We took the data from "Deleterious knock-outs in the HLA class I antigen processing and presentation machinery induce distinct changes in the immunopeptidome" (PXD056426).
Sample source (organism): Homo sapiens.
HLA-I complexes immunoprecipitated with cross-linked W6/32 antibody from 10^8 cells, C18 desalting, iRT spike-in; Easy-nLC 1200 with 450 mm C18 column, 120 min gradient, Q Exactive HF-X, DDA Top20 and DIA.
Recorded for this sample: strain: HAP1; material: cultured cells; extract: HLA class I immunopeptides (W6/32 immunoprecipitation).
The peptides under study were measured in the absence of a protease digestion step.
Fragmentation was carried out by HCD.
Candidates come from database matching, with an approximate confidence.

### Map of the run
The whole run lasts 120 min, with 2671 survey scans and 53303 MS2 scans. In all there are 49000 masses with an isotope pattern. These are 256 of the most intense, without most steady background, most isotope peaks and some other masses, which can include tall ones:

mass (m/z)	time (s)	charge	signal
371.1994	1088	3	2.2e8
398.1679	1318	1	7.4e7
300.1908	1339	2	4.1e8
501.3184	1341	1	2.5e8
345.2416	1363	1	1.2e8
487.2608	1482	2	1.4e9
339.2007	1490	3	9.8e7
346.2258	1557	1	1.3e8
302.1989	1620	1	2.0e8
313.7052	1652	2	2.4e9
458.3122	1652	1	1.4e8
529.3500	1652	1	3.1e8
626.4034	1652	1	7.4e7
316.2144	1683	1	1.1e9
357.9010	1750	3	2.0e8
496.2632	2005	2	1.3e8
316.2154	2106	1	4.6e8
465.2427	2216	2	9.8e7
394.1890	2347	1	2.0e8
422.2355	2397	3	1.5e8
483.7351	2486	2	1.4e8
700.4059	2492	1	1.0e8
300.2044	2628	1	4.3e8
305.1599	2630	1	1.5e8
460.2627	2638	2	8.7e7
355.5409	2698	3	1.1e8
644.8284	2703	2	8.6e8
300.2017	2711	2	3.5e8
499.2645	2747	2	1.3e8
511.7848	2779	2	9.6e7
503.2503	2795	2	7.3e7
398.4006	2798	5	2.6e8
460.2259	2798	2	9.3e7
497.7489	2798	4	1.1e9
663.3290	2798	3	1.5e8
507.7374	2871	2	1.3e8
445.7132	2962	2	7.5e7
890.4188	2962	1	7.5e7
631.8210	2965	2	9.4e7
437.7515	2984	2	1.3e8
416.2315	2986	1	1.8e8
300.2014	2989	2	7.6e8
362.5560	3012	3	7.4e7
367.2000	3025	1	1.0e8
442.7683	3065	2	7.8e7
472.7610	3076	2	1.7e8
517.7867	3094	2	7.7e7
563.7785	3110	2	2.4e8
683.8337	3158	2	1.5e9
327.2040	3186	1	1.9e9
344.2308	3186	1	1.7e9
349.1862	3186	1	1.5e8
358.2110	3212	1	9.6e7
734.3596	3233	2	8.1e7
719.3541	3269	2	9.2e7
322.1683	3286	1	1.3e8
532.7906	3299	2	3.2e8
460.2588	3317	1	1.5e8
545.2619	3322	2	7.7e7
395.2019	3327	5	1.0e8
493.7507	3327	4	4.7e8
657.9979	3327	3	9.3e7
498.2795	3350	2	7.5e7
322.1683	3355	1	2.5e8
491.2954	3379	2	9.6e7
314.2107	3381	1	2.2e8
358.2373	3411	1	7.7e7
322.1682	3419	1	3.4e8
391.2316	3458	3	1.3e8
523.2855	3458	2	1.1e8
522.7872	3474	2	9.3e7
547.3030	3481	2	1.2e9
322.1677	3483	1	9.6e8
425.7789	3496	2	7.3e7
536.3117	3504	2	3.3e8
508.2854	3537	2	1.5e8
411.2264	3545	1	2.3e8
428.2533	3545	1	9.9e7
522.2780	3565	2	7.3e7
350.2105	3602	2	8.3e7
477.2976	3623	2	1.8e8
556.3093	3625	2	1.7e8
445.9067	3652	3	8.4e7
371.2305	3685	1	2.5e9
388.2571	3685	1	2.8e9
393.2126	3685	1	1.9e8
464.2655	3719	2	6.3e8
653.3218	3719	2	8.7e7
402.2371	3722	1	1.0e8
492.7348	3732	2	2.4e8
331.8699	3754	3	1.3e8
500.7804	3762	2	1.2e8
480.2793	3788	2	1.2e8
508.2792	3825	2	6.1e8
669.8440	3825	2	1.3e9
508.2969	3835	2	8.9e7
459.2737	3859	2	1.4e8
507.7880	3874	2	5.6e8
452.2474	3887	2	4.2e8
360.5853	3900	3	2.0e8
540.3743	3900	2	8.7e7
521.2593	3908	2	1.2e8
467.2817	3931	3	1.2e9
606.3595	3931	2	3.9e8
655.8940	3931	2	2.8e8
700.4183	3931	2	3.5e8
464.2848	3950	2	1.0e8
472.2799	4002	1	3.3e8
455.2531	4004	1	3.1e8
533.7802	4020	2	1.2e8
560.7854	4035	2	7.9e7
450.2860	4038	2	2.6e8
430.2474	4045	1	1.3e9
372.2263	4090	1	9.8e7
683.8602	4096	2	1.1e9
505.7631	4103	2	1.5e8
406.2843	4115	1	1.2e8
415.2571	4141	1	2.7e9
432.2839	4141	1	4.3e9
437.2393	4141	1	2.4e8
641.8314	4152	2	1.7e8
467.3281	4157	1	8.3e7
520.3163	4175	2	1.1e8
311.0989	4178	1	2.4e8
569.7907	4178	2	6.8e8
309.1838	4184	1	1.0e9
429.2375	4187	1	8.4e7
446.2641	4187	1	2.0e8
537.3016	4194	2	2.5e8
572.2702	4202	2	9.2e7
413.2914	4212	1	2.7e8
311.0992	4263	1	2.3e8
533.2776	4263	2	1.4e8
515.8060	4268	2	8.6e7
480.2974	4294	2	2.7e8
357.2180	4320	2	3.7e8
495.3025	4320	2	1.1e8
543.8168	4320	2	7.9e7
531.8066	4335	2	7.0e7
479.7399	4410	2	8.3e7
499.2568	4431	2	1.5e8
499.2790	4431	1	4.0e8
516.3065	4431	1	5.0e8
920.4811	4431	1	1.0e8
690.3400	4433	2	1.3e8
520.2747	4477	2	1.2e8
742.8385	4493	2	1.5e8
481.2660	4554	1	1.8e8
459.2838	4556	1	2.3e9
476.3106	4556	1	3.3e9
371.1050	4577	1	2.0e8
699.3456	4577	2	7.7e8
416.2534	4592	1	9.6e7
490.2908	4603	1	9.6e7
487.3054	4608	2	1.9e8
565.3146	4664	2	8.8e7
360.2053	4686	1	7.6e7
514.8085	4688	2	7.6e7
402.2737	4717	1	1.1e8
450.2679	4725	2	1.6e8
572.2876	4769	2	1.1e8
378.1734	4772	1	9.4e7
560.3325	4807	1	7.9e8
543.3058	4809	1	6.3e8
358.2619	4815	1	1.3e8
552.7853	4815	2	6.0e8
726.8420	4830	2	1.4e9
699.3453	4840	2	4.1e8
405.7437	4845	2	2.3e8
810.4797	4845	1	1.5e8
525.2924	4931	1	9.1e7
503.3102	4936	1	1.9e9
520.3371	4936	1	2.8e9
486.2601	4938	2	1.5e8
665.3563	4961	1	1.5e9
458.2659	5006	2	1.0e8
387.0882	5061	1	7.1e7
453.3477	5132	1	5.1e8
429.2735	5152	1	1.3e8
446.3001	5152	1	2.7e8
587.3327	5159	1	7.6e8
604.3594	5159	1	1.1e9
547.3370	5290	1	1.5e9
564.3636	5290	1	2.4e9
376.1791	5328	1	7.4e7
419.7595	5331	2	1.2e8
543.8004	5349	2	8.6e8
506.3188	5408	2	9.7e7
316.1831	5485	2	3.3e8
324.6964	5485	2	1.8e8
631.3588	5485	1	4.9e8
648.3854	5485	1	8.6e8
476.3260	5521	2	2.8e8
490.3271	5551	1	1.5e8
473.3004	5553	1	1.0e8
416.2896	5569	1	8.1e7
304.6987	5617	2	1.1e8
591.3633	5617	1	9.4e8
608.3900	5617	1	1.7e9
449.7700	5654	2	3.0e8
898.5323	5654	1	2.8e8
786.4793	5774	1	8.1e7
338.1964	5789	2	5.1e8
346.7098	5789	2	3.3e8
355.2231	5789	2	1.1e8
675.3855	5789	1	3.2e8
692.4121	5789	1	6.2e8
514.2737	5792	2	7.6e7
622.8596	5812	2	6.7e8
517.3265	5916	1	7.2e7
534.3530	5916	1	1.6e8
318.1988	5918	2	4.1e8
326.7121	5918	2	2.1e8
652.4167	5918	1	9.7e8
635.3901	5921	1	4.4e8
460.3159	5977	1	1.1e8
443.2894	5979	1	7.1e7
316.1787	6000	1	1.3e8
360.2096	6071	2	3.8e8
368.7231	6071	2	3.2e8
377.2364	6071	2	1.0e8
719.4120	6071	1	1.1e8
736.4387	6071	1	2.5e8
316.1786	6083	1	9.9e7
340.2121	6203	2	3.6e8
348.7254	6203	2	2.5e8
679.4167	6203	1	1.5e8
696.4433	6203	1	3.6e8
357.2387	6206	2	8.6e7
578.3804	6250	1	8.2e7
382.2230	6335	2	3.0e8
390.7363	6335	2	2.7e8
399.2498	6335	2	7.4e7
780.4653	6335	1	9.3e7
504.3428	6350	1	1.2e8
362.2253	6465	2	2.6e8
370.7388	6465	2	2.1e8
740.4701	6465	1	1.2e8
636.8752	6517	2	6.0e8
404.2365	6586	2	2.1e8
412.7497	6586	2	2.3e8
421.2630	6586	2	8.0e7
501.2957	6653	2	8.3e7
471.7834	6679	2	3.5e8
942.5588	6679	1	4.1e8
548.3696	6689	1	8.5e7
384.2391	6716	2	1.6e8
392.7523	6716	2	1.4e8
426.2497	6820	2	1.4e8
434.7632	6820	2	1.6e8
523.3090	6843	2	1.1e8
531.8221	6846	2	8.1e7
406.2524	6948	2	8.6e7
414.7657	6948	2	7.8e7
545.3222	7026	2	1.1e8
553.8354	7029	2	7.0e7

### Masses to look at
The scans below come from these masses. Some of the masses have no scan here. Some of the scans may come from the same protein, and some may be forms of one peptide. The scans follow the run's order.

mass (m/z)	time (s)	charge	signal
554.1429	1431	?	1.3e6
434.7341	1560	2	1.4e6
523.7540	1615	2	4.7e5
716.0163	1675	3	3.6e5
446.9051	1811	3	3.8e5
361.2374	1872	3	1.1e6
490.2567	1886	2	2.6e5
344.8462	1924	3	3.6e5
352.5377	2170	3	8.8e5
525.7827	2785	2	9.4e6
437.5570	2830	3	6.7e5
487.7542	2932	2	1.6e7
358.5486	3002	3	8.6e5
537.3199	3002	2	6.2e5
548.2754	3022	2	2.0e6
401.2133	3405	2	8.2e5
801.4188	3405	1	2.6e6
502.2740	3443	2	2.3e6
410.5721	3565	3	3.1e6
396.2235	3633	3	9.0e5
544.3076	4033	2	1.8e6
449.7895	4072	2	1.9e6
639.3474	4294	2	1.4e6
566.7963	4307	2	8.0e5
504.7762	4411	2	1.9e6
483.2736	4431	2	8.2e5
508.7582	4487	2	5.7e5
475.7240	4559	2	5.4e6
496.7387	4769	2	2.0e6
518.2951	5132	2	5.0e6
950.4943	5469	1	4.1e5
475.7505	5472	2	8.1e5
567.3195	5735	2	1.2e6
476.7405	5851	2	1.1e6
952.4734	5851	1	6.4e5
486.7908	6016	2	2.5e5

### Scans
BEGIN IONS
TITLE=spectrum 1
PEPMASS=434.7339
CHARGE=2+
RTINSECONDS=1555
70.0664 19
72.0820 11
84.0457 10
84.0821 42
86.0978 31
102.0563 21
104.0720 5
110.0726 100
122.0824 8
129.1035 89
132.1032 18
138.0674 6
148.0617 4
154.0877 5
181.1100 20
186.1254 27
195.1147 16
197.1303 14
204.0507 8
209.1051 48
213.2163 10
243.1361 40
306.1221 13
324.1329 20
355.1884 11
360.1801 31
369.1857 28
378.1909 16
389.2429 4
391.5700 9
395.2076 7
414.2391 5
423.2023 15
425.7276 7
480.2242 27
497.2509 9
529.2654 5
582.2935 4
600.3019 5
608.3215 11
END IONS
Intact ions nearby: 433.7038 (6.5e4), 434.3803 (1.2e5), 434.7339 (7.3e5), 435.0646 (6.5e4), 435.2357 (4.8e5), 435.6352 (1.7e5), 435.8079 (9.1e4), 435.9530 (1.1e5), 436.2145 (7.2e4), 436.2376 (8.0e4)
Matched peaks: {"132.10": "y1", "389.24": "y3", "209.11": "b2", "324.13": "b3", "423.20": "b4", "480.22": "b5", "608.32": "b6", "369.19": "b7++", "243.14": "y2-H2O", "306.12": "b3-H2O", "360.18": "b7-H2O++", "181.11": "a2", "395.21": "a4", "425.73": "precursor-H2O++", "186.13": "internal-GK", "414.24": "internal-VGKE", "72.08": "Imm-V", "84.05": "Imm-E-H2O", "84.08": "Imm-K-NH3", "86.10": "Imm-L/I", "102.06": "Imm-E", "110.07": "Imm-H"}
First choice: HADVGKEL [99%]

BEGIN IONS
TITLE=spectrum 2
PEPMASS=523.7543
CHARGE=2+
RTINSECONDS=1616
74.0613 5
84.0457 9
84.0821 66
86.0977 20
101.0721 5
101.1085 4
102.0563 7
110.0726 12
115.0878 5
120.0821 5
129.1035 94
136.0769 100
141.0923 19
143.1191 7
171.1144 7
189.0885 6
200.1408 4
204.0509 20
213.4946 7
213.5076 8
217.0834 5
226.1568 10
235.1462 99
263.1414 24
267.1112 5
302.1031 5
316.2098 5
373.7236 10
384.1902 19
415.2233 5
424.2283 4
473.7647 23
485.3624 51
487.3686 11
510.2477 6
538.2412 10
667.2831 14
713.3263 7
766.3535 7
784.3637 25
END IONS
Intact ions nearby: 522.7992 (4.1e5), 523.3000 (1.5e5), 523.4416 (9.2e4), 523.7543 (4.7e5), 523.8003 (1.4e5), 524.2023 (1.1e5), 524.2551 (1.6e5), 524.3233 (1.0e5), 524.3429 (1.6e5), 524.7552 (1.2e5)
Matched peaks: {"384.19": "y3", "713.33": "y6", "784.36": "y7", "263.14": "b2", "766.35": "y7-H2O", "235.15": "a2", "84.05": "Imm-E-H2O", "101.07": "Imm-Q", "102.06": "Imm-E", "110.07": "Imm-H", "136.08": "Imm-Y"}
First choice: YVASNQHEV [90%]

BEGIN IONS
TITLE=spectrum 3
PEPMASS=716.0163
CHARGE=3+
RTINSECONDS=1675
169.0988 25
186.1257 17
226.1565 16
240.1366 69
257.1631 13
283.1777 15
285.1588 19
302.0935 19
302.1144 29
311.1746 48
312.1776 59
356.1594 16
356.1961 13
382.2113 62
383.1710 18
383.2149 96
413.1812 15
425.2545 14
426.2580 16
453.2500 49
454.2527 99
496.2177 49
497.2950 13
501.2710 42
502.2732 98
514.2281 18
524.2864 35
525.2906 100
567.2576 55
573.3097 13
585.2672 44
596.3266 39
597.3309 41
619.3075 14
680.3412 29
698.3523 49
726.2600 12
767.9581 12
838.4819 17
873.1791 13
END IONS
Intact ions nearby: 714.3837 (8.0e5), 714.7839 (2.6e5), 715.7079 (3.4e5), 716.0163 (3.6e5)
Matched peaks: no ion series assigned
First choice: no reliable match

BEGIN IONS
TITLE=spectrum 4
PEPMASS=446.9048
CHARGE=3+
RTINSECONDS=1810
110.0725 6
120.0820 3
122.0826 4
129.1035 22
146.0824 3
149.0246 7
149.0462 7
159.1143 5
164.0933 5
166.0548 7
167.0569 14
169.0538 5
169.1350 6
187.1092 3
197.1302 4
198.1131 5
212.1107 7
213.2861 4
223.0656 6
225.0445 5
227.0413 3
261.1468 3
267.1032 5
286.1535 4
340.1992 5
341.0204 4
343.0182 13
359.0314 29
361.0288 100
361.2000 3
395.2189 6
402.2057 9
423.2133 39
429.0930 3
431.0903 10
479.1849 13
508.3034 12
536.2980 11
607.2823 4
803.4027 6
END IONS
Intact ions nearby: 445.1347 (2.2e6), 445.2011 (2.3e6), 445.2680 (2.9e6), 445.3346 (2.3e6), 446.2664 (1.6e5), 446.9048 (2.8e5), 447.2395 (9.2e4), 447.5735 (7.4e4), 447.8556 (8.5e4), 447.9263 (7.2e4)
Matched peaks: {"166.05": "y1", "267.10": "y2", "479.18": "y4", "607.28": "y5", "803.40": "y7", "402.21": "y7++", "286.15": "b2", "423.21": "b3", "212.11": "b3++", "536.30": "b4", "395.22": "a3", "508.30": "a4", "110.07": "Imm-H"}
First choice: REHLPVKPDTM[+15.9949] [99%]

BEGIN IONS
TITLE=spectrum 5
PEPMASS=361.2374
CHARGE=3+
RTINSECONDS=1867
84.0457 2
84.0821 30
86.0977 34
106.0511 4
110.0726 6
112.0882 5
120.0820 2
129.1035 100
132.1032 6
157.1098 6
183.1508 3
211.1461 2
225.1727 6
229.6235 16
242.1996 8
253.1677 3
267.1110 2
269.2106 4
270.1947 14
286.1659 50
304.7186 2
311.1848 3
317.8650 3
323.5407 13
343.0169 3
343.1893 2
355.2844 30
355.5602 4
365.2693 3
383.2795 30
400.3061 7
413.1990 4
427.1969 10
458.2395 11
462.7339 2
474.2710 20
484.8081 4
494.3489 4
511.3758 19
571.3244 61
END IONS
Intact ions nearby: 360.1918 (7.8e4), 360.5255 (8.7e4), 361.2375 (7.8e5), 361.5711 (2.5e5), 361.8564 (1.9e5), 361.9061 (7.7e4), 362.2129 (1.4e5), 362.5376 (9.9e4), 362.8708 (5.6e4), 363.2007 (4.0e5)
Matched peaks: {"132.10": "y1", "474.27": "y4", "571.32": "y5", "286.17": "y5++", "270.19": "b2", "383.28": "b3", "511.38": "b4", "304.72": "b5++", "253.17": "b2-NH3", "365.27": "b3-H2O", "494.35": "b4-NH3", "242.20": "a2", "355.28": "a3", "355.56": "precursor-NH3+++", "311.18": "internal-PGR", "84.05": "Imm-E-H2O", "84.08": "Imm-K-NH3", "86.10": "Imm-L/I", "112.09": "Imm-R-NH3"}
First choice: RILKPGREL [99%]

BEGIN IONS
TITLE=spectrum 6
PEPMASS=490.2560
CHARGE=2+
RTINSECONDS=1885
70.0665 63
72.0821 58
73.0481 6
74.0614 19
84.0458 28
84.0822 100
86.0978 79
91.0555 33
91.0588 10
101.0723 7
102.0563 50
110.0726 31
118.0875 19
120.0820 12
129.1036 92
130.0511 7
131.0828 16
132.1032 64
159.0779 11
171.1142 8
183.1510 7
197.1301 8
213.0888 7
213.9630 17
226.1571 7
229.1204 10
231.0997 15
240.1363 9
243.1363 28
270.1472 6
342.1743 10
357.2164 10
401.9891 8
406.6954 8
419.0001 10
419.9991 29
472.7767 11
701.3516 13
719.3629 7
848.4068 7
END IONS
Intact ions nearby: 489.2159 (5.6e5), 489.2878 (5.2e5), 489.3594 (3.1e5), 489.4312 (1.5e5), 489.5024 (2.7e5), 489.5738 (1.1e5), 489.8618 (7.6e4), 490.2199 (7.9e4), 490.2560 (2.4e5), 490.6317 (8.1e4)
Matched peaks: {"132.10": "y1", "357.22": "b3", "719.36": "b7", "848.41": "b8", "243.14": "y2-H2O", "240.14": "b2-H2O", "701.35": "b7-H2O", "72.08": "Imm-V", "74.06": "Imm-T", "84.05": "Imm-E-H2O", "84.08": "Imm-K-NH3", "86.10": "Imm-L/I", "102.06": "Imm-E"}
First choice: KEVSSSTEL [90%]

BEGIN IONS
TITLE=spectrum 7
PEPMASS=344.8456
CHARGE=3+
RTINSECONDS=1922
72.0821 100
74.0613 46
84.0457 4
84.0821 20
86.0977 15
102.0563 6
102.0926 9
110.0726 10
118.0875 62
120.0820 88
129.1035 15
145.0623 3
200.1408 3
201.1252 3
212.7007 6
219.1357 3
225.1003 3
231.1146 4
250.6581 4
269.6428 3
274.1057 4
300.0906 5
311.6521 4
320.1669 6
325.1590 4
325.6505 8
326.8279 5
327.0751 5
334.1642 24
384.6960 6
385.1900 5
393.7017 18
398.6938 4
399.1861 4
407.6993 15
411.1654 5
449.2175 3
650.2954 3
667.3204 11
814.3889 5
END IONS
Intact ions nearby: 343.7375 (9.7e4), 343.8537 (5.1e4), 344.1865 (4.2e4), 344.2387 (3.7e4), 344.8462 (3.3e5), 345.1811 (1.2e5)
Matched peaks: {"118.09": "y1", "219.14": "y2", "269.64": "b5++", "667.32": "b6", "334.16": "b6++", "814.39": "b7", "407.70": "b7++", "201.13": "y2-H2O", "120.08": "b2-H2O++", "650.30": "b6-NH3", "325.16": "b6-H2O++", "325.65": "b6-NH3++", "398.69": "b7-H2O++", "399.19": "b7-NH3++", "449.22": "b8-H2O++", "145.06": "internal-SG", "225.10": "internal-HS", "274.11": "internal-SGE", "411.17": "internal-HSGE", "72.08": "Imm-V", "74.06": "Imm-T", "84.05": "Imm-E-H2O", "84.08": "Imm-K-NH3", "102.06": "Imm-E", "110.07": "Imm-H"}
First choice: KQHSGEFTV [99%]

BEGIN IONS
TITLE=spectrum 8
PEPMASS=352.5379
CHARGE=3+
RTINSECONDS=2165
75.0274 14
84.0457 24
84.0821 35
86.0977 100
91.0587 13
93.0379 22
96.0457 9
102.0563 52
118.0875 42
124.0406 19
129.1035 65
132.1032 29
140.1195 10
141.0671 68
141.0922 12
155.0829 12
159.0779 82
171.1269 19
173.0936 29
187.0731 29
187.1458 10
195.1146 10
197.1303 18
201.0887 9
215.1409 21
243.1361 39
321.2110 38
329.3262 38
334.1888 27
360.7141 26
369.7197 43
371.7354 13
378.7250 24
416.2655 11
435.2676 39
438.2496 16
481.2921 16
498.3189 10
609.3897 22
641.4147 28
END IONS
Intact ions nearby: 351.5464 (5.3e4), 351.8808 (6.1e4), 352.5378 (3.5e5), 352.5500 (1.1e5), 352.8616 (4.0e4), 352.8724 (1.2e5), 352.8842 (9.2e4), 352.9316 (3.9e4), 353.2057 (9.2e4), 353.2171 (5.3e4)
Matched peaks: {"132.10": "y1", "378.73": "y7++", "435.27": "y8++", "187.07": "b2", "243.14": "y2-H2O", "369.72": "y7-H2O++", "438.25": "b4-H2O", "159.08": "a2", "84.05": "Imm-E-H2O", "84.08": "Imm-K-NH3", "86.10": "Imm-L/I", "102.06": "Imm-E"}
First choice: GELRGPGKEL [90%]

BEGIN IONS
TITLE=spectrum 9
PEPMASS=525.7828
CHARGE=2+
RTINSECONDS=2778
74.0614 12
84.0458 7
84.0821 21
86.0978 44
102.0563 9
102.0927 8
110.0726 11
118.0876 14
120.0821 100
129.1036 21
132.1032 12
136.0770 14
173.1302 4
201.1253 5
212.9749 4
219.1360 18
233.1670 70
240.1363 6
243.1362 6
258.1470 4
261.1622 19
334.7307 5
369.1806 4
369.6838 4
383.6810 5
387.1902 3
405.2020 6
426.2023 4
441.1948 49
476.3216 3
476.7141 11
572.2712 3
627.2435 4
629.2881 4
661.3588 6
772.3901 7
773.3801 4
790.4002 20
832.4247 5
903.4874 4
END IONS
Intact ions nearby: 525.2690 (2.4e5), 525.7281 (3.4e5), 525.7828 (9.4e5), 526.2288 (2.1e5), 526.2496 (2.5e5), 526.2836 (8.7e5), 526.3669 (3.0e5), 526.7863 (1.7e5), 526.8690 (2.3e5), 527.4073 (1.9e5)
Matched peaks: {"118.09": "y1", "219.14": "y2", "661.36": "y6", "790.40": "y7", "903.49": "y8", "261.16": "b2", "832.42": "b7", "201.13": "y2-H2O", "387.19": "y4-NH3", "772.39": "y7-H2O", "773.38": "y7-NH3", "233.17": "a2", "240.14": "internal-EK-H2O", "243.14": "internal-LE", "258.15": "internal-EK", "74.06": "Imm-T", "84.05": "Imm-E-H2O", "84.08": "Imm-K-NH3", "86.10": "Imm-L/I", "102.06": "Imm-E", "120.08": "Imm-F"}
First choice: FLEKEGQTV [99%]

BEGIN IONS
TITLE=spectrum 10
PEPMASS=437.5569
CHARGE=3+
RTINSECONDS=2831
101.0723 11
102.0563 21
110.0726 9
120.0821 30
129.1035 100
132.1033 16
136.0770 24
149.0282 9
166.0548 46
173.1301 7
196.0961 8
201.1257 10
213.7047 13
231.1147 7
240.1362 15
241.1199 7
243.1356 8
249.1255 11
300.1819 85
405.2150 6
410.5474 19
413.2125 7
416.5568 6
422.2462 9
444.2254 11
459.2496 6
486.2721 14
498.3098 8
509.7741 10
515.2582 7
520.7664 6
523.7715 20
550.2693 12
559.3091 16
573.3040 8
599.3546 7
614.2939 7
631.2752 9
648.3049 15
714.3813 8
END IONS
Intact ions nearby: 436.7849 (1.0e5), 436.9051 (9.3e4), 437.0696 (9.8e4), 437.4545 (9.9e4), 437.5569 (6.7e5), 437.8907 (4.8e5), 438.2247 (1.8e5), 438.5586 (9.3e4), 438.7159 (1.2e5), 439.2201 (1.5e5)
Matched peaks: {"166.05": "y1", "550.27": "y4", "405.22": "b3", "648.30": "b5", "459.25": "b7++", "523.77": "b8++", "573.30": "b9++", "201.13": "y2-CH4SO", "486.27": "y4-CH4SO", "599.35": "y5-CH4SO", "714.38": "y6-CH4SO", "240.14": "b2-H2O", "241.12": "b2-NH3", "631.28": "b5-NH3", "498.31": "internal-LREV", "101.07": "Imm-Q", "102.06": "Imm-E", "120.08": "Imm-F"}
First choice: KEFQDLREVM[+15.9949] [99%]

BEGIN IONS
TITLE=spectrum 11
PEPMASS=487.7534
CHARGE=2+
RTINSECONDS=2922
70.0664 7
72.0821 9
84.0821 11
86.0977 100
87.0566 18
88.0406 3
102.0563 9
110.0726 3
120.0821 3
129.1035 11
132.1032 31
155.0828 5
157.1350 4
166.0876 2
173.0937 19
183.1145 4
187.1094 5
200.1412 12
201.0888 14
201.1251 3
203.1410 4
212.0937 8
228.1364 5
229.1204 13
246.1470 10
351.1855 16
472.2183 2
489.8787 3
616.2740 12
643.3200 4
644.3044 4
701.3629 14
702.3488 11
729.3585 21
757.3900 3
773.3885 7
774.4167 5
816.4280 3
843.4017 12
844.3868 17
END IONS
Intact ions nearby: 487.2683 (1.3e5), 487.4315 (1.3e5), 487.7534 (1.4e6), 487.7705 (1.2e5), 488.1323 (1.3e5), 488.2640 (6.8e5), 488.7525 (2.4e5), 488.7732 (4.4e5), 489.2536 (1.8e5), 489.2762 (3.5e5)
Matched peaks: {"132.10": "y1", "246.15": "y2", "774.42": "y7", "201.09": "b2", "472.22": "b4", "616.27": "b6", "729.36": "b7", "843.40": "b8", "228.14": "y2-H2O", "229.12": "y2-NH3", "757.39": "y7-NH3", "173.09": "a2", "701.36": "a7", "86.10": "Imm-L/I", "87.06": "Imm-N", "88.04": "Imm-D", "102.06": "Imm-E"}
First choice: AEDRSGINL [99%]

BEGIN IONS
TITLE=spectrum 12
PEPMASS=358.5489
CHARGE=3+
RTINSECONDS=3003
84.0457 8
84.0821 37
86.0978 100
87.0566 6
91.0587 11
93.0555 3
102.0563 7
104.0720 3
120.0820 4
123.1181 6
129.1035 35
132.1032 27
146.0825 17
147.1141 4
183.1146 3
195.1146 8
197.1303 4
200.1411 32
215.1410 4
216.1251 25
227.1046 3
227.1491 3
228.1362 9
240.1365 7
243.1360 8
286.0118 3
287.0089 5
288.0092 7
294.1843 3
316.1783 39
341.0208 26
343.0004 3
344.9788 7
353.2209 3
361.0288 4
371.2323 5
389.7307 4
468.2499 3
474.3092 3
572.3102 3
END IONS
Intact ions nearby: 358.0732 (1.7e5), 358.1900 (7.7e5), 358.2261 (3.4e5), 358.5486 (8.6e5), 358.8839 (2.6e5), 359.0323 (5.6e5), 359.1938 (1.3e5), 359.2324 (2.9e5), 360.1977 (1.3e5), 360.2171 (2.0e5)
Matched peaks: {"132.10": "y1", "371.23": "b3", "243.14": "b4++", "572.31": "b5", "240.14": "b2-H2O", "353.22": "b3-H2O", "468.25": "b4-NH3", "84.05": "Imm-E-H2O", "84.08": "Imm-K-NH3", "86.10": "Imm-L/I", "87.06": "Imm-N", "102.06": "Imm-E"}
First choice: KELNSKLEL [95%]

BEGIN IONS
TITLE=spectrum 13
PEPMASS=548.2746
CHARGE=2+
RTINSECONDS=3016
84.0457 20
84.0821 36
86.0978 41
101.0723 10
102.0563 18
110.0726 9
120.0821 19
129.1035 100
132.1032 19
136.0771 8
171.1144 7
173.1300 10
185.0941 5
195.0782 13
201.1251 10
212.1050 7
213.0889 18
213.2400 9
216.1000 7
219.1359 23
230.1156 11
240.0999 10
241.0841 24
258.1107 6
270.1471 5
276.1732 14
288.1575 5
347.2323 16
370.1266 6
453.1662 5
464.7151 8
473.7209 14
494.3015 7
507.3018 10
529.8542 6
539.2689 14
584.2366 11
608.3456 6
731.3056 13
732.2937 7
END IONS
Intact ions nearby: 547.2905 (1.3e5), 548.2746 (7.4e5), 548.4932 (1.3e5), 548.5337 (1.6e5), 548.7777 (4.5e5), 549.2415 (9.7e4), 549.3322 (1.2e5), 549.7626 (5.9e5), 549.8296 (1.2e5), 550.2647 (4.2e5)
Matched peaks: {"132.10": "y1", "219.14": "y2", "347.23": "y3", "494.30": "y4", "608.35": "y5", "258.11": "b2", "201.13": "y2-H2O", "240.10": "b2-H2O", "241.08": "b2-NH3", "370.13": "b3-NH3", "584.24": "b5-H2O", "731.31": "b6-H2O", "732.29": "b6-NH3", "473.72": "b8-H2O++", "101.07": "a1", "230.12": "a2", "539.27": "precursor-H2O++", "216.10": "internal-TN", "276.17": "internal-FK", "84.05": "Imm-E-H2O", "84.08": "Imm-K-NH3", "86.10": "Imm-L/I", "102.06": "Imm-E", "120.08": "Imm-F"}
First choice: QEETNFKSL [99%]

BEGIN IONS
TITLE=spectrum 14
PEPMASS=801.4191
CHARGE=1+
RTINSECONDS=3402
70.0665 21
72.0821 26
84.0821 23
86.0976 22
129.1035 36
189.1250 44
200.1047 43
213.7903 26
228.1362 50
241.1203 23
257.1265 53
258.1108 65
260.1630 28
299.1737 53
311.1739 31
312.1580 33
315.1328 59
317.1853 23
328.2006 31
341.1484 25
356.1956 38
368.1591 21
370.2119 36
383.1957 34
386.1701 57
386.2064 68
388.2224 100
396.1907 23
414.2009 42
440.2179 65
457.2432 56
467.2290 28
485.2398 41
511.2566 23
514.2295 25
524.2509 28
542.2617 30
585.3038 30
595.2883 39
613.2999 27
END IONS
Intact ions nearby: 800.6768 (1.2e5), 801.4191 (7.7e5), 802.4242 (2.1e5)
Matched peaks: {"189.13": "y2", "260.16": "y3", "317.19": "y4", "388.22": "y5", "258.11": "b3", "315.13": "b4", "414.20": "b5", "485.24": "b6", "542.26": "b7", "613.30": "b8", "299.17": "y4-H2O", "396.19": "b5-H2O", "467.23": "b6-H2O", "524.25": "b7-H2O", "595.29": "b8-H2O", "386.21": "a5", "457.24": "a6", "585.30": "a8", "200.10": "internal-AGA", "228.14": "internal-AGV", "257.13": "internal-AGAG", "72.08": "Imm-V", "86.10": "Imm-L/I"}
First choice: GEAGVAGAGL [99%]

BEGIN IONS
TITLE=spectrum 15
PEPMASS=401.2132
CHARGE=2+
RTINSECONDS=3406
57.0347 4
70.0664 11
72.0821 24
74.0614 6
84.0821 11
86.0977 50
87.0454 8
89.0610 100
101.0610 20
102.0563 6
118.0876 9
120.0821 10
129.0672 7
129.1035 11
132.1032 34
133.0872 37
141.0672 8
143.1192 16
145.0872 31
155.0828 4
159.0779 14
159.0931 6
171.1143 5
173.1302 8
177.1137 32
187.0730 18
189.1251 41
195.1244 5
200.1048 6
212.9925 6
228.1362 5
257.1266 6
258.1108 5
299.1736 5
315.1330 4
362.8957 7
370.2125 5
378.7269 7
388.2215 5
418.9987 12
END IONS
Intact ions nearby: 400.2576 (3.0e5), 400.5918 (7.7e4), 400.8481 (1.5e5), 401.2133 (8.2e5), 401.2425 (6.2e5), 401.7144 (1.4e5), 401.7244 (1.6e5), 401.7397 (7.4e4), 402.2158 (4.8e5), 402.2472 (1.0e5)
The same neutral mass as scan 14, at another charge and at about the same time. Shared peaks include scan 14's b3, b4, y2 and y5.
Matched peaks: {"132.10": "y1", "189.13": "y2", "388.22": "y5", "187.07": "b2", "258.11": "b3", "315.13": "b4", "171.11": "y2-H2O", "299.17": "y4-H2O", "159.08": "a2", "200.10": "internal-AGA", "228.14": "internal-AGV", "257.13": "internal-AGAG", "72.08": "Imm-V", "86.10": "Imm-L/I", "102.06": "Imm-E"}
First choice: GEAGVAGAGL [99%]

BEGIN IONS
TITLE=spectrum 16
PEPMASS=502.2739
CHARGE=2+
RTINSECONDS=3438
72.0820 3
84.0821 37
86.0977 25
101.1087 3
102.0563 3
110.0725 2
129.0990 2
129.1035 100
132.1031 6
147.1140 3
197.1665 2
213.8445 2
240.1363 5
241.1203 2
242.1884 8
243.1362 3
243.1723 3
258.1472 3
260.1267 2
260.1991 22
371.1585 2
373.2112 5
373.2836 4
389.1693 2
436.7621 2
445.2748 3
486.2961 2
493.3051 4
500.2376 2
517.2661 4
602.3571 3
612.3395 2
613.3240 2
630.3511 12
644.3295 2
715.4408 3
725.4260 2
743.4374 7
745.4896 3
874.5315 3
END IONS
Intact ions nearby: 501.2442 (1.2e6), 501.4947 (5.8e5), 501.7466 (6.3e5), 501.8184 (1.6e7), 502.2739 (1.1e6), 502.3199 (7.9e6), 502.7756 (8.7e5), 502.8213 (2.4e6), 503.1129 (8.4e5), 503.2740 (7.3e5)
Matched peaks: no ion series assigned
First choice: not identified
Seems to contain ions of: KESTAIIKL/2 at m/z 501.82, with y1 132.10, b2 258.15, y2 260.20, y3 373.28, b5 517.27, b6 630.35, b7 743.44, y7 745.49, y8 874.53

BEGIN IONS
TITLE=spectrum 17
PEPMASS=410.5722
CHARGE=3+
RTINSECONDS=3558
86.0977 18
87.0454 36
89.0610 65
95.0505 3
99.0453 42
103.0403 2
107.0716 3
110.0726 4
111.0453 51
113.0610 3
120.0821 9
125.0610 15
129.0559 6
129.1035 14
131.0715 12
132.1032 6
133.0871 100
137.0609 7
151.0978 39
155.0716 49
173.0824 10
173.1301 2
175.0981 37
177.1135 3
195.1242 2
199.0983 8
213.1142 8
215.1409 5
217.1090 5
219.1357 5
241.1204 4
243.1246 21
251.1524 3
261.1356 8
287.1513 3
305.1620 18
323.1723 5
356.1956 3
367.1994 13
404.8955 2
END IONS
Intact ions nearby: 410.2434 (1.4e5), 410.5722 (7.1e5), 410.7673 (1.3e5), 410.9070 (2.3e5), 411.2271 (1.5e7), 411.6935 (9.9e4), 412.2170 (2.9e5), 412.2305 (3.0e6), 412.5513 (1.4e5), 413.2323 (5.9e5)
Matched peaks: no ion series assigned
First choice: no peptide assigned

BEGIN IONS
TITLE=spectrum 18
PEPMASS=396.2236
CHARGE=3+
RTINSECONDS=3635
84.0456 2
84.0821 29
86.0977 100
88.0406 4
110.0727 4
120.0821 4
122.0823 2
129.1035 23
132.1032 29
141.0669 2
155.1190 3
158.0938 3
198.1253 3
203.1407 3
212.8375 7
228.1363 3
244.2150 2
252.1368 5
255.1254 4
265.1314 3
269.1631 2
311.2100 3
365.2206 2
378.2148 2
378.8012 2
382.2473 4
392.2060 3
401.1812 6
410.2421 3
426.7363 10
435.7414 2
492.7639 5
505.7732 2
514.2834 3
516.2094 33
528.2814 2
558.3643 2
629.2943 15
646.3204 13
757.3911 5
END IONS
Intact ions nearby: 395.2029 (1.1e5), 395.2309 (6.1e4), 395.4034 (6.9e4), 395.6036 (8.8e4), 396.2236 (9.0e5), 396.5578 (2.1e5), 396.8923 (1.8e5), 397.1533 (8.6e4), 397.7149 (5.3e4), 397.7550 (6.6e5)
Matched peaks: {"132.10": "y1", "203.14": "y2", "558.36": "y5", "401.18": "b3", "516.21": "b4", "629.29": "b5", "757.39": "b6", "435.74": "b7++", "492.76": "b8++", "528.28": "b9++", "426.74": "b7-H2O++", "228.14": "internal-IN", "84.05": "Imm-E-H2O", "84.08": "Imm-K-NH3", "86.10": "Imm-L/I", "88.04": "Imm-D"}
First choice: REDDIKINAL [99%]

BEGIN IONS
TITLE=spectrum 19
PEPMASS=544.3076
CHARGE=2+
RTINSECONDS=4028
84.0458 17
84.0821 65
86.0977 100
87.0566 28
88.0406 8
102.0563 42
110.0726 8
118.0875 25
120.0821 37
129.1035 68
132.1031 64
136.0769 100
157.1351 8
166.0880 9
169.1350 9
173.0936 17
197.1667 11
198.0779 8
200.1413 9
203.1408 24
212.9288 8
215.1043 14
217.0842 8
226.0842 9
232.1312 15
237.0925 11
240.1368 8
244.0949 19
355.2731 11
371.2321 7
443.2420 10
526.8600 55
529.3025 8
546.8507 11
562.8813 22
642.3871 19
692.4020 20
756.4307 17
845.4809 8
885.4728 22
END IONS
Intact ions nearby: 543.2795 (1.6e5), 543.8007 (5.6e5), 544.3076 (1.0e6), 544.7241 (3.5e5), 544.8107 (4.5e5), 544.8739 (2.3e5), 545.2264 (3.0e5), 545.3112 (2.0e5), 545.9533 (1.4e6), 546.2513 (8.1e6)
Matched peaks: {"132.10": "y1", "203.14": "y2", "371.23": "b3", "529.30": "b5", "642.39": "b6", "756.43": "b7", "885.47": "b8", "443.24": "b8++", "240.14": "b2-H2O", "84.05": "Imm-E-H2O", "84.08": "Imm-K-NH3", "86.10": "Imm-L/I", "87.06": "Imm-N", "102.06": "Imm-E"}
First choice: KELTGLNEAL [99%]

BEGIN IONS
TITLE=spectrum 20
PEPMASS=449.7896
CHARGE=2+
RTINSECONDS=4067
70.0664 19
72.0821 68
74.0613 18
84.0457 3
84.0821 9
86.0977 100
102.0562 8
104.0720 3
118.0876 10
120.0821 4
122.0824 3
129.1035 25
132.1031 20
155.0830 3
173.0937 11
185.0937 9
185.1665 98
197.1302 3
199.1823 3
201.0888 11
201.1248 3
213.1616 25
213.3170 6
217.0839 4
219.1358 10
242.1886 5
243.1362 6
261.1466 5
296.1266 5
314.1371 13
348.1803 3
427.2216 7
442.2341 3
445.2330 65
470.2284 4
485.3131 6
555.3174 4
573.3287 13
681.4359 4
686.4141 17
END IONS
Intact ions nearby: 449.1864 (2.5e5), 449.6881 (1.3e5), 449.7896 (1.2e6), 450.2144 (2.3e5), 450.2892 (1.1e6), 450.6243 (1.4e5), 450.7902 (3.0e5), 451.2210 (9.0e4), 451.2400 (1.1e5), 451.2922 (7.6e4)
Matched peaks: {"132.10": "y1", "261.15": "y2", "348.18": "y3", "445.23": "y4", "573.33": "y5", "686.41": "y6", "213.16": "b2", "243.14": "y2-H2O", "427.22": "y4-H2O", "555.32": "y5-H2O", "185.17": "a2", "185.09": "internal-PS", "217.08": "internal-SE", "242.19": "internal-IK", "296.13": "internal-PSE-H2O", "314.14": "internal-PSE", "442.23": "internal-KPSE", "70.07": "Imm-P", "72.08": "Imm-V", "84.05": "Imm-E-H2O", "84.08": "Imm-K-NH3", "86.10": "Imm-L/I", "102.06": "Imm-E"}
First choice: VIIKPSEL [99%]

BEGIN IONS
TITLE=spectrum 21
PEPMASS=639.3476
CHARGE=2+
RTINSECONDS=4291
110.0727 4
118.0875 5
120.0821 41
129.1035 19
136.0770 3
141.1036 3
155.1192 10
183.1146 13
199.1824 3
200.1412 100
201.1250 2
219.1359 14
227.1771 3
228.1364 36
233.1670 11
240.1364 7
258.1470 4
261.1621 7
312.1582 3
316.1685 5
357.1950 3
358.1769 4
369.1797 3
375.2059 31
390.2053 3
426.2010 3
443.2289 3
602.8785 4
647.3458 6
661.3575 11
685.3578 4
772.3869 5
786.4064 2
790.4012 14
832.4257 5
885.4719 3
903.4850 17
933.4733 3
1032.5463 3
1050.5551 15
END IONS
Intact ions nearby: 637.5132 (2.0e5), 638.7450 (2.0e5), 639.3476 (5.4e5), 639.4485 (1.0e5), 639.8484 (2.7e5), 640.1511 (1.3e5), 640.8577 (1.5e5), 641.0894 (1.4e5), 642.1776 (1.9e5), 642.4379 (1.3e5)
Compared with scan 9, this peptide measures about 227.13 Da heavier. Shared peaks include scan 9's y1, y2, y6, y7 and y8.
Matched peaks: {"118.09": "y1", "219.14": "y2", "661.36": "y6", "790.40": "y7", "903.49": "y8", "1050.56": "y9", "228.14": "b2", "375.21": "b3", "201.13": "y2-H2O", "772.39": "y7-H2O", "885.47": "y8-H2O", "1032.55": "y9-H2O", "357.20": "b3-H2O", "358.18": "b3-NH3", "200.14": "a2", "233.17": "internal-LF-CO", "240.14": "internal-EK-H2O", "258.15": "internal-EK", "261.16": "internal-LF", "390.21": "internal-FLE", "443.23": "internal-KEGQ", "120.08": "Imm-F"}
First choice: NLFLEKEGQTV [99%]

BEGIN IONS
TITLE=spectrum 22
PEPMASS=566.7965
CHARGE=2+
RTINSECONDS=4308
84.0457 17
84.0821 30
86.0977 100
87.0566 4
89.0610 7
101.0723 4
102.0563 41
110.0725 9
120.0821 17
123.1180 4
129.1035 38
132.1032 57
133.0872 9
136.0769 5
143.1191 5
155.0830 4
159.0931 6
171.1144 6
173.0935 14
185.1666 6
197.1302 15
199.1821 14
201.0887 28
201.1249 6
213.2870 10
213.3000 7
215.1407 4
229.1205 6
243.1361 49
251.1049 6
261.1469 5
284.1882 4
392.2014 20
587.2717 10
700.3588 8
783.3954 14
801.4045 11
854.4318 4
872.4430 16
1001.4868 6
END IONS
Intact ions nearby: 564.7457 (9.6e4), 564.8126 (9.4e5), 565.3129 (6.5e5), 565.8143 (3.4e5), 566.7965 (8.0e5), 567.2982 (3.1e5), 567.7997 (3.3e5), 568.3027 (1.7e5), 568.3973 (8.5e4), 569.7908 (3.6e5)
Matched peaks: {"132.10": "y1", "261.15": "y2", "587.27": "b5", "700.36": "b6", "801.40": "b7", "872.44": "b8", "1001.49": "b9", "243.14": "y2-H2O", "783.40": "b7-H2O", "392.20": "b7-H2O++", "854.43": "b8-H2O", "155.08": "internal-TA-H2O", "173.09": "internal-TA", "197.13": "internal-LT-H2O", "201.09": "internal-AE", "201.12": "internal-EV-CO", "215.14": "internal-LT", "229.12": "internal-EV", "84.05": "Imm-E-H2O", "84.08": "Imm-K-NH3", "86.10": "Imm-L/I", "102.06": "Imm-E"}
First choice: KEVDDLTAEL [99%]

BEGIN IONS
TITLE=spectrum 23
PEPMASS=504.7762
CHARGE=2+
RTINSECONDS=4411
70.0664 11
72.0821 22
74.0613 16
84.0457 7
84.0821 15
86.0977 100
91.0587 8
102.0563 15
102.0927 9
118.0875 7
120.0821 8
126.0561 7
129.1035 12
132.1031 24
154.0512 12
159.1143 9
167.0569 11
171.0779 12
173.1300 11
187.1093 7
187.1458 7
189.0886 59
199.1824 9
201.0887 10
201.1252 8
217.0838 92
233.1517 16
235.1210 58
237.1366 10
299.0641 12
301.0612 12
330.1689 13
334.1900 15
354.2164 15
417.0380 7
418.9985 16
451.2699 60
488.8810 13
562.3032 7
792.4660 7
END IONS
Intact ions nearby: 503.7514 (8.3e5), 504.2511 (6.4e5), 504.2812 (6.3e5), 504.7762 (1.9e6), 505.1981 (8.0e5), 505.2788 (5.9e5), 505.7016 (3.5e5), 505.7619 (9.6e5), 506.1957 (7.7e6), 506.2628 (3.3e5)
Matched peaks: {"118.09": "y1", "354.22": "y3", "451.27": "y4", "792.47": "y7", "217.08": "b2", "330.17": "b3", "189.09": "a2", "235.12": "internal-PH", "237.14": "internal-HV", "334.19": "internal-PHV", "70.07": "Imm-P", "72.08": "Imm-V", "84.05": "Imm-E-H2O", "86.10": "Imm-L/I", "102.06": "Imm-E"}
First choice: SEILDPHVV [99%]

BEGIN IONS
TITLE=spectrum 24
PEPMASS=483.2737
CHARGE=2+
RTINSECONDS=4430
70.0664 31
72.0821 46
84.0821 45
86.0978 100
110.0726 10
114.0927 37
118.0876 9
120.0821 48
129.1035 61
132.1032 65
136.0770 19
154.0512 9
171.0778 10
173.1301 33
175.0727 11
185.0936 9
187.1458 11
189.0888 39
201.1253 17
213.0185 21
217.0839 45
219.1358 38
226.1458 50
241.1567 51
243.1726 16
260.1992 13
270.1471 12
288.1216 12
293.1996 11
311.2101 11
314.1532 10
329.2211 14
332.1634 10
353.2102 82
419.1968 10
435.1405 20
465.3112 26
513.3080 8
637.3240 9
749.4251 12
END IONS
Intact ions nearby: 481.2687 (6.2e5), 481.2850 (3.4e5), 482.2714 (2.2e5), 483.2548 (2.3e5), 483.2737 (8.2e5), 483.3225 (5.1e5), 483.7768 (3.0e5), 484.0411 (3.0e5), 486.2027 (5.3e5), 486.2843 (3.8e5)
Matched peaks: {"132.10": "y1", "219.14": "y2", "637.32": "y6", "329.22": "b3", "513.31": "b5", "114.09": "y1-H2O", "201.13": "y2-H2O", "311.21": "b3-H2O", "314.15": "internal-PSF-H2O", "332.16": "internal-PSF", "419.20": "internal-PSFS", "70.07": "Imm-P", "84.08": "Imm-K-NH3", "86.10": "Imm-L/I", "120.08": "Imm-F"}
First choice: KSIPSFSSL [99%]

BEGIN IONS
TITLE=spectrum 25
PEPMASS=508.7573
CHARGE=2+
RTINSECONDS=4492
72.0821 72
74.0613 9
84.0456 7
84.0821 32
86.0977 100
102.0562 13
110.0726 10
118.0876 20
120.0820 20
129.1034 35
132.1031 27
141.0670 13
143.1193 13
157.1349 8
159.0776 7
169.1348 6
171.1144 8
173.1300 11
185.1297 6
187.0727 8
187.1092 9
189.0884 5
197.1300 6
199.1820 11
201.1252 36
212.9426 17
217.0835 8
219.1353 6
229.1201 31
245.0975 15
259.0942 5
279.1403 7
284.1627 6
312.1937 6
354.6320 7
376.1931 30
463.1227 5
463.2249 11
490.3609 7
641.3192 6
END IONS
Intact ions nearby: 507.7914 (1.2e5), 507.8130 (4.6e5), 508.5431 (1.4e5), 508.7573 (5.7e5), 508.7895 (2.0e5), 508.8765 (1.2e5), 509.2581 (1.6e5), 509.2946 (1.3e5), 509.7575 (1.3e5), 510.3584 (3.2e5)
Matched peaks: {"132.10": "y1", "279.14": "y2", "376.19": "y3", "463.22": "y4", "229.12": "b2", "641.32": "b6", "312.19": "y3-CH4SO", "201.13": "a2", "169.13": "internal-PV-CO", "187.11": "internal-VS", "197.13": "internal-PV", "245.10": "internal-PM[+15.9949]", "259.09": "internal-EE", "284.16": "internal-PVS", "72.08": "Imm-V", "84.05": "Imm-E-H2O", "86.10": "Imm-L/I", "102.06": "Imm-E"}
First choice: VEEPVSPM[+15.9949]L [99%]

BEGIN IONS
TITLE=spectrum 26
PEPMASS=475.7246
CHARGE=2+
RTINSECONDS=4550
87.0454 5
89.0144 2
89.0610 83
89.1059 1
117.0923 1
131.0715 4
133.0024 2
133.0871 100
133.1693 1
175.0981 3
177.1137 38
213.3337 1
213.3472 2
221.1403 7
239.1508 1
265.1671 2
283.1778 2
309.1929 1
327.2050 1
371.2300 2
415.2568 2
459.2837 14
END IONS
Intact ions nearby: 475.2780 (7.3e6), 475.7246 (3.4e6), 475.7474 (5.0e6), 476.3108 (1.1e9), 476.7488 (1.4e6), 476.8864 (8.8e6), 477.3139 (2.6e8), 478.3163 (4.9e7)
Matched peaks: no ion series assigned
First choice: unassigned

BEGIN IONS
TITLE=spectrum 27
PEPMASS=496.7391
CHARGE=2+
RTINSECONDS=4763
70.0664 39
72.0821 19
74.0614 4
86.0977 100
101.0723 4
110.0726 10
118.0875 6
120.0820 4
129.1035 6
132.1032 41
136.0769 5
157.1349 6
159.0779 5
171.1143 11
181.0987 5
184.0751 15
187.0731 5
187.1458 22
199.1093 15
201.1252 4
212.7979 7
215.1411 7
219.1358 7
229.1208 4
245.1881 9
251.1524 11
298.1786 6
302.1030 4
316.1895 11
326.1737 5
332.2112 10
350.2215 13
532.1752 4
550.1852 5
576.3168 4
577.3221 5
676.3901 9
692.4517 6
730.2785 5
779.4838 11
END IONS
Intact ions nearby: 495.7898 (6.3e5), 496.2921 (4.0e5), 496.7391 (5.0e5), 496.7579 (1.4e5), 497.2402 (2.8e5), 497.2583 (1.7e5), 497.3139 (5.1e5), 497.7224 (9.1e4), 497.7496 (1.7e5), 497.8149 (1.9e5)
Matched peaks: {"132.10": "y1", "245.19": "y2", "187.07": "b2", "302.10": "b3", "550.19": "b5", "532.18": "b5-H2O", "730.28": "b7-H2O", "159.08": "a2", "171.11": "internal-TP-CO", "181.10": "internal-TP-H2O", "187.15": "internal-TL-CO", "199.11": "internal-TP", "215.14": "internal-TL", "70.07": "Imm-P", "74.06": "Imm-T", "86.10": "Imm-L/I"}
First choice: GEDM[+15.9949]TPTLL [95%]

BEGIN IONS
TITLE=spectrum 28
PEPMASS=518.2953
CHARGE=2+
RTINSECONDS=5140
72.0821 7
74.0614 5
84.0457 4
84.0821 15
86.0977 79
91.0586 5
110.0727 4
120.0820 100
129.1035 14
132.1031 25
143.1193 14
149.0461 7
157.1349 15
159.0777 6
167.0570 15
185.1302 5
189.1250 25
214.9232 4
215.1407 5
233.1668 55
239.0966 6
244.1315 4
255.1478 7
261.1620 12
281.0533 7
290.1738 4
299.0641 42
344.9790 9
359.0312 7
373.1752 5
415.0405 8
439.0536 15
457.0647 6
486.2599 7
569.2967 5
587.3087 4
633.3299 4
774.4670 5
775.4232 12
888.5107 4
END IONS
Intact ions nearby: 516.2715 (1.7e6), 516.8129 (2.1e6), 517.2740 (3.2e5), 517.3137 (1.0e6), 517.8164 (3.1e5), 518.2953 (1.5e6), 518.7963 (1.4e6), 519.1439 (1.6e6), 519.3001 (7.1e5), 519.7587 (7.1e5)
Matched peaks: {"132.10": "y1", "189.13": "y2", "290.17": "y3", "775.42": "y7", "888.51": "y8", "261.16": "b2", "633.33": "b5", "244.13": "b4-NH3++", "233.17": "a2", "159.08": "internal-TG", "215.14": "internal-LT", "373.18": "internal-DKE", "486.26": "internal-LDKE", "74.06": "Imm-T", "84.05": "Imm-E-H2O", "84.08": "Imm-K-NH3", "86.10": "Imm-L/I", "120.08": "Imm-F"}
First choice: FLDKELTGL [95%]

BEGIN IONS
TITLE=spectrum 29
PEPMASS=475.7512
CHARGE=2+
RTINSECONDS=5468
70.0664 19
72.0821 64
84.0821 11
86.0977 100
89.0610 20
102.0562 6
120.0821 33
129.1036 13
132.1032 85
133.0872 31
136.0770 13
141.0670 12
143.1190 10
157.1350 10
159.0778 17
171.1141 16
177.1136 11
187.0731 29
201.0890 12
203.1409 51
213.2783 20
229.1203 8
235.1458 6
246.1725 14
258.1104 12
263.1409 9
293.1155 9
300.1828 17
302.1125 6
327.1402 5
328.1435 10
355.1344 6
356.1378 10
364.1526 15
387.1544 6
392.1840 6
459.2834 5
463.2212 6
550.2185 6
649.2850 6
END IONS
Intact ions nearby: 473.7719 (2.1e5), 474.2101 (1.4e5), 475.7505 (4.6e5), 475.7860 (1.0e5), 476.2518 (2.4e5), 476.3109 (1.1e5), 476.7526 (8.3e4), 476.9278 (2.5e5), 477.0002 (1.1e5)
Matched peaks: {"132.10": "y1", "203.14": "y2", "187.07": "b2", "258.11": "b3", "387.15": "b4", "550.22": "b5", "649.29": "b6", "159.08": "a2", "143.12": "internal-VA-CO", "171.11": "internal-VA", "201.09": "internal-EA", "235.15": "internal-YV-CO", "263.14": "internal-YV", "293.12": "internal-EY", "364.15": "internal-AEY", "392.18": "internal-EYV", "463.22": "internal-AEYV", "72.08": "Imm-V", "86.10": "Imm-L/I", "102.06": "Imm-E", "136.08": "Imm-Y"}
First choice: GEAEYVVAL [99%]

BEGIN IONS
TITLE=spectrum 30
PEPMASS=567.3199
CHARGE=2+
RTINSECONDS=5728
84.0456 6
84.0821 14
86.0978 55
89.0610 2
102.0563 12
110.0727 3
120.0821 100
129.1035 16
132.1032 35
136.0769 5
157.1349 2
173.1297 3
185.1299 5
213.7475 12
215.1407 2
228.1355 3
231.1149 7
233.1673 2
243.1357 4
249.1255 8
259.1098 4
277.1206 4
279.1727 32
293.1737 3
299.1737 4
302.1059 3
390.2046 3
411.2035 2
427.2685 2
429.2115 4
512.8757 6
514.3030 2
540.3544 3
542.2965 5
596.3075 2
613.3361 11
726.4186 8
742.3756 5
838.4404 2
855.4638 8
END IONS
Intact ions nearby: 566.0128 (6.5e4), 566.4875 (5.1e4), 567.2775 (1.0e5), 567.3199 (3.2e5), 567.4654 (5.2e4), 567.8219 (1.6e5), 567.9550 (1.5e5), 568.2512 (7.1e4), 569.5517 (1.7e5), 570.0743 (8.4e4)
Matched peaks: {"132.10": "y1", "279.17": "y2", "429.21": "b4", "542.30": "b5", "613.34": "b6", "726.42": "b7", "855.46": "b8", "390.20": "y3-H2O", "411.20": "b4-H2O", "596.31": "b6-NH3", "838.44": "b8-NH3", "514.30": "a5", "157.13": "internal-IA-CO", "185.13": "internal-IA", "215.14": "internal-IE-CO", "228.14": "internal-NI", "243.14": "internal-IE", "249.13": "internal-EF-CO", "259.11": "internal-EF-H2O", "277.12": "internal-EF", "299.17": "internal-NIA", "427.27": "internal-KNIA", "84.05": "Imm-E-H2O", "84.08": "Imm-K-NH3", "86.10": "Imm-L/I", "102.06": "Imm-E", "120.08": "Imm-F"}
First choice: GEKNIAIEFL [99%]

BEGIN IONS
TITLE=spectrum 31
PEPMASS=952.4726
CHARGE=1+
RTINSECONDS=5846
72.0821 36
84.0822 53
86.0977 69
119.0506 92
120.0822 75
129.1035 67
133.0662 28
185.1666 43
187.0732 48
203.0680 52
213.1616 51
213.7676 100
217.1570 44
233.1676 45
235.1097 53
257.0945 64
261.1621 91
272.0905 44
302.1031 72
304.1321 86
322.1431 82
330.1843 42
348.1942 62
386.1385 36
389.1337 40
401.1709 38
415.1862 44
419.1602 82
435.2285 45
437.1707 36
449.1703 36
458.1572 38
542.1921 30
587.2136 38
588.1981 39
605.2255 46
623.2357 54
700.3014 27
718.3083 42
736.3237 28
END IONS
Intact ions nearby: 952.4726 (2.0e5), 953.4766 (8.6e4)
Matched peaks: {"217.16": "y2", "187.07": "b2", "302.10": "b3", "389.13": "b4", "623.24": "b6", "736.32": "b7", "458.16": "b5-H2O", "605.23": "b6-H2O", "718.31": "b7-H2O", "304.13": "internal-SSF-H2O", "322.14": "internal-SSF", "330.18": "internal-SFL-H2O", "348.19": "internal-SFL", "435.23": "internal-SSFL", "437.17": "internal-DSSF", "72.08": "Imm-V", "86.10": "Imm-L/I", "120.08": "Imm-F"}
First choice: GEDSSFLVV [99%]

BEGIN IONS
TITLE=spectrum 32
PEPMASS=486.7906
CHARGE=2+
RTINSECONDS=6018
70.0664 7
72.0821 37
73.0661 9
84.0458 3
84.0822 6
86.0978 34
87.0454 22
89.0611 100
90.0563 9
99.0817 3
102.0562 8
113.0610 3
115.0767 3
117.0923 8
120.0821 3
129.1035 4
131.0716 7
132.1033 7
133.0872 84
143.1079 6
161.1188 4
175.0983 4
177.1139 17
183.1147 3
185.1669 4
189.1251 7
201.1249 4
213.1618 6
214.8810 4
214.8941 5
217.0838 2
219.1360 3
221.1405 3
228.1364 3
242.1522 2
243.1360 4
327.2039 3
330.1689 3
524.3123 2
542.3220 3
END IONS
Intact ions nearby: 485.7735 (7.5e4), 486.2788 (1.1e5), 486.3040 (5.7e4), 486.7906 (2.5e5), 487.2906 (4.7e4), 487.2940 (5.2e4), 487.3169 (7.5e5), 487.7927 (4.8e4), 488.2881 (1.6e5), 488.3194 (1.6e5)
Matched peaks: {"132.10": "y1", "189.13": "y2", "243.14": "b2", "330.17": "b3", "542.32": "b5", "524.31": "b5-H2O", "72.08": "Imm-V", "84.05": "Imm-E-H2O", "86.10": "Imm-L/I", "102.06": "Imm-E"}
First choice: LESLVELGL [99%]

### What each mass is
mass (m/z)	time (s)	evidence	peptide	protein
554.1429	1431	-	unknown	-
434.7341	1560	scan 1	HADVGKEL	FANCD2
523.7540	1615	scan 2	YVASNQHEV	REST
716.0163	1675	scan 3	unknown	-
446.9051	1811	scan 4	REHLPVKPDTM[+15.9949]	DENND6A
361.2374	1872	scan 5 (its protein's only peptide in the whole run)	RILKPGREL	LARP6 (rests on one peptide)
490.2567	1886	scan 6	KEVSSSTEL	PLCG1
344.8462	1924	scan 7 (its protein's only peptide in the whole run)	KQHSGEFTV	PARPBP (rests on one peptide)
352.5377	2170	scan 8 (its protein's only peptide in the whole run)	GELRGPGKEL	MRNIP (rests on one peptide)
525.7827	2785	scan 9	FLEKEGQTV	PNMA2
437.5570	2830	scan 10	KEFQDLREVM[+15.9949]	GLE1
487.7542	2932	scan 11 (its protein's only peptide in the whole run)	AEDRSGINL	GPHN (rests on one peptide)
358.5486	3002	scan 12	KELNSKLEL	STAG2
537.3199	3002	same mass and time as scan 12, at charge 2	KELNSKLEL	STAG2
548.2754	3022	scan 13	QEETNFKSL	SMC4
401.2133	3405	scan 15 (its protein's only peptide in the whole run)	GEAGVAGAGL	TUG1 (rests on one peptide)
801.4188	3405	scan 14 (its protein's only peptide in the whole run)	GEAGVAGAGL	TUG1 (rests on one peptide)
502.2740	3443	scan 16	unknown	-
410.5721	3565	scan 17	unknown	-
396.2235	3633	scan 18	REDDIKINAL	ZDBF2
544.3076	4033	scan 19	KELTGLNEAL	HMGCR
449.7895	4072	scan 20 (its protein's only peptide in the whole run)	VIIKPSEL	ALDH3A2 (rests on one peptide)
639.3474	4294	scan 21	NLFLEKEGQTV	PNMA2
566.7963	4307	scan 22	KEVDDLTAEL	SMC4
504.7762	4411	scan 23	SEILDPHVV	NUP88
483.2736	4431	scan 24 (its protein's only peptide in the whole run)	KSIPSFSSL	PPARD (rests on one peptide)
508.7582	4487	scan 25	VEEPVSPM[+15.9949]L	REST
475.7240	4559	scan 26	unknown	-
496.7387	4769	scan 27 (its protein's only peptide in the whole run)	GEDM[+15.9949]TPTLL	NELFE (rests on one peptide)
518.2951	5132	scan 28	FLDKELTGL	HMGCR
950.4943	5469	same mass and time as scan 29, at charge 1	GEAEYVVAL	AQR
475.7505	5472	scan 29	GEAEYVVAL	AQR
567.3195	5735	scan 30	GEKNIAIEFL	SMC4
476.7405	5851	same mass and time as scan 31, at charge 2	GEDSSFLVV	NUP88
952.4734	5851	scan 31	GEDSSFLVV	NUP88
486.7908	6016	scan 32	LESLVELGL	PSME4

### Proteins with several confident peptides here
- Scans 2 and 25: 2 peptides of RE1-silencing transcription factor (REST, Q13127). These scans cover residues 339-347 and 966-974 of its 1097 residues.
- Scans 9 and 21: 2 peptides of Paraneoplastic antigen Ma2 (PNMA2, Q9UL42). These scans cover residues 107-117 of its 364 residues.
- Scans 13, 22 and 30: 3 peptides of Structural maintenance of chromosomes protein 4 (SMC4, Q9NTJ3). These scans cover residues 300-309, 567-575 and 953-962 of its 1288 residues.
- Scans 19 and 28: 2 peptides of 3-hydroxy-3-methylglutaryl-coenzyme A reductase (HMGCR, P04035). These scans cover residues 113-125 of its 888 residues.
- Scans 23 and 31: 2 peptides of Nuclear pore complex protein Nup88 (NUP88, Q99567). These scans cover residues 73-81 and 181-189 of its 741 residues.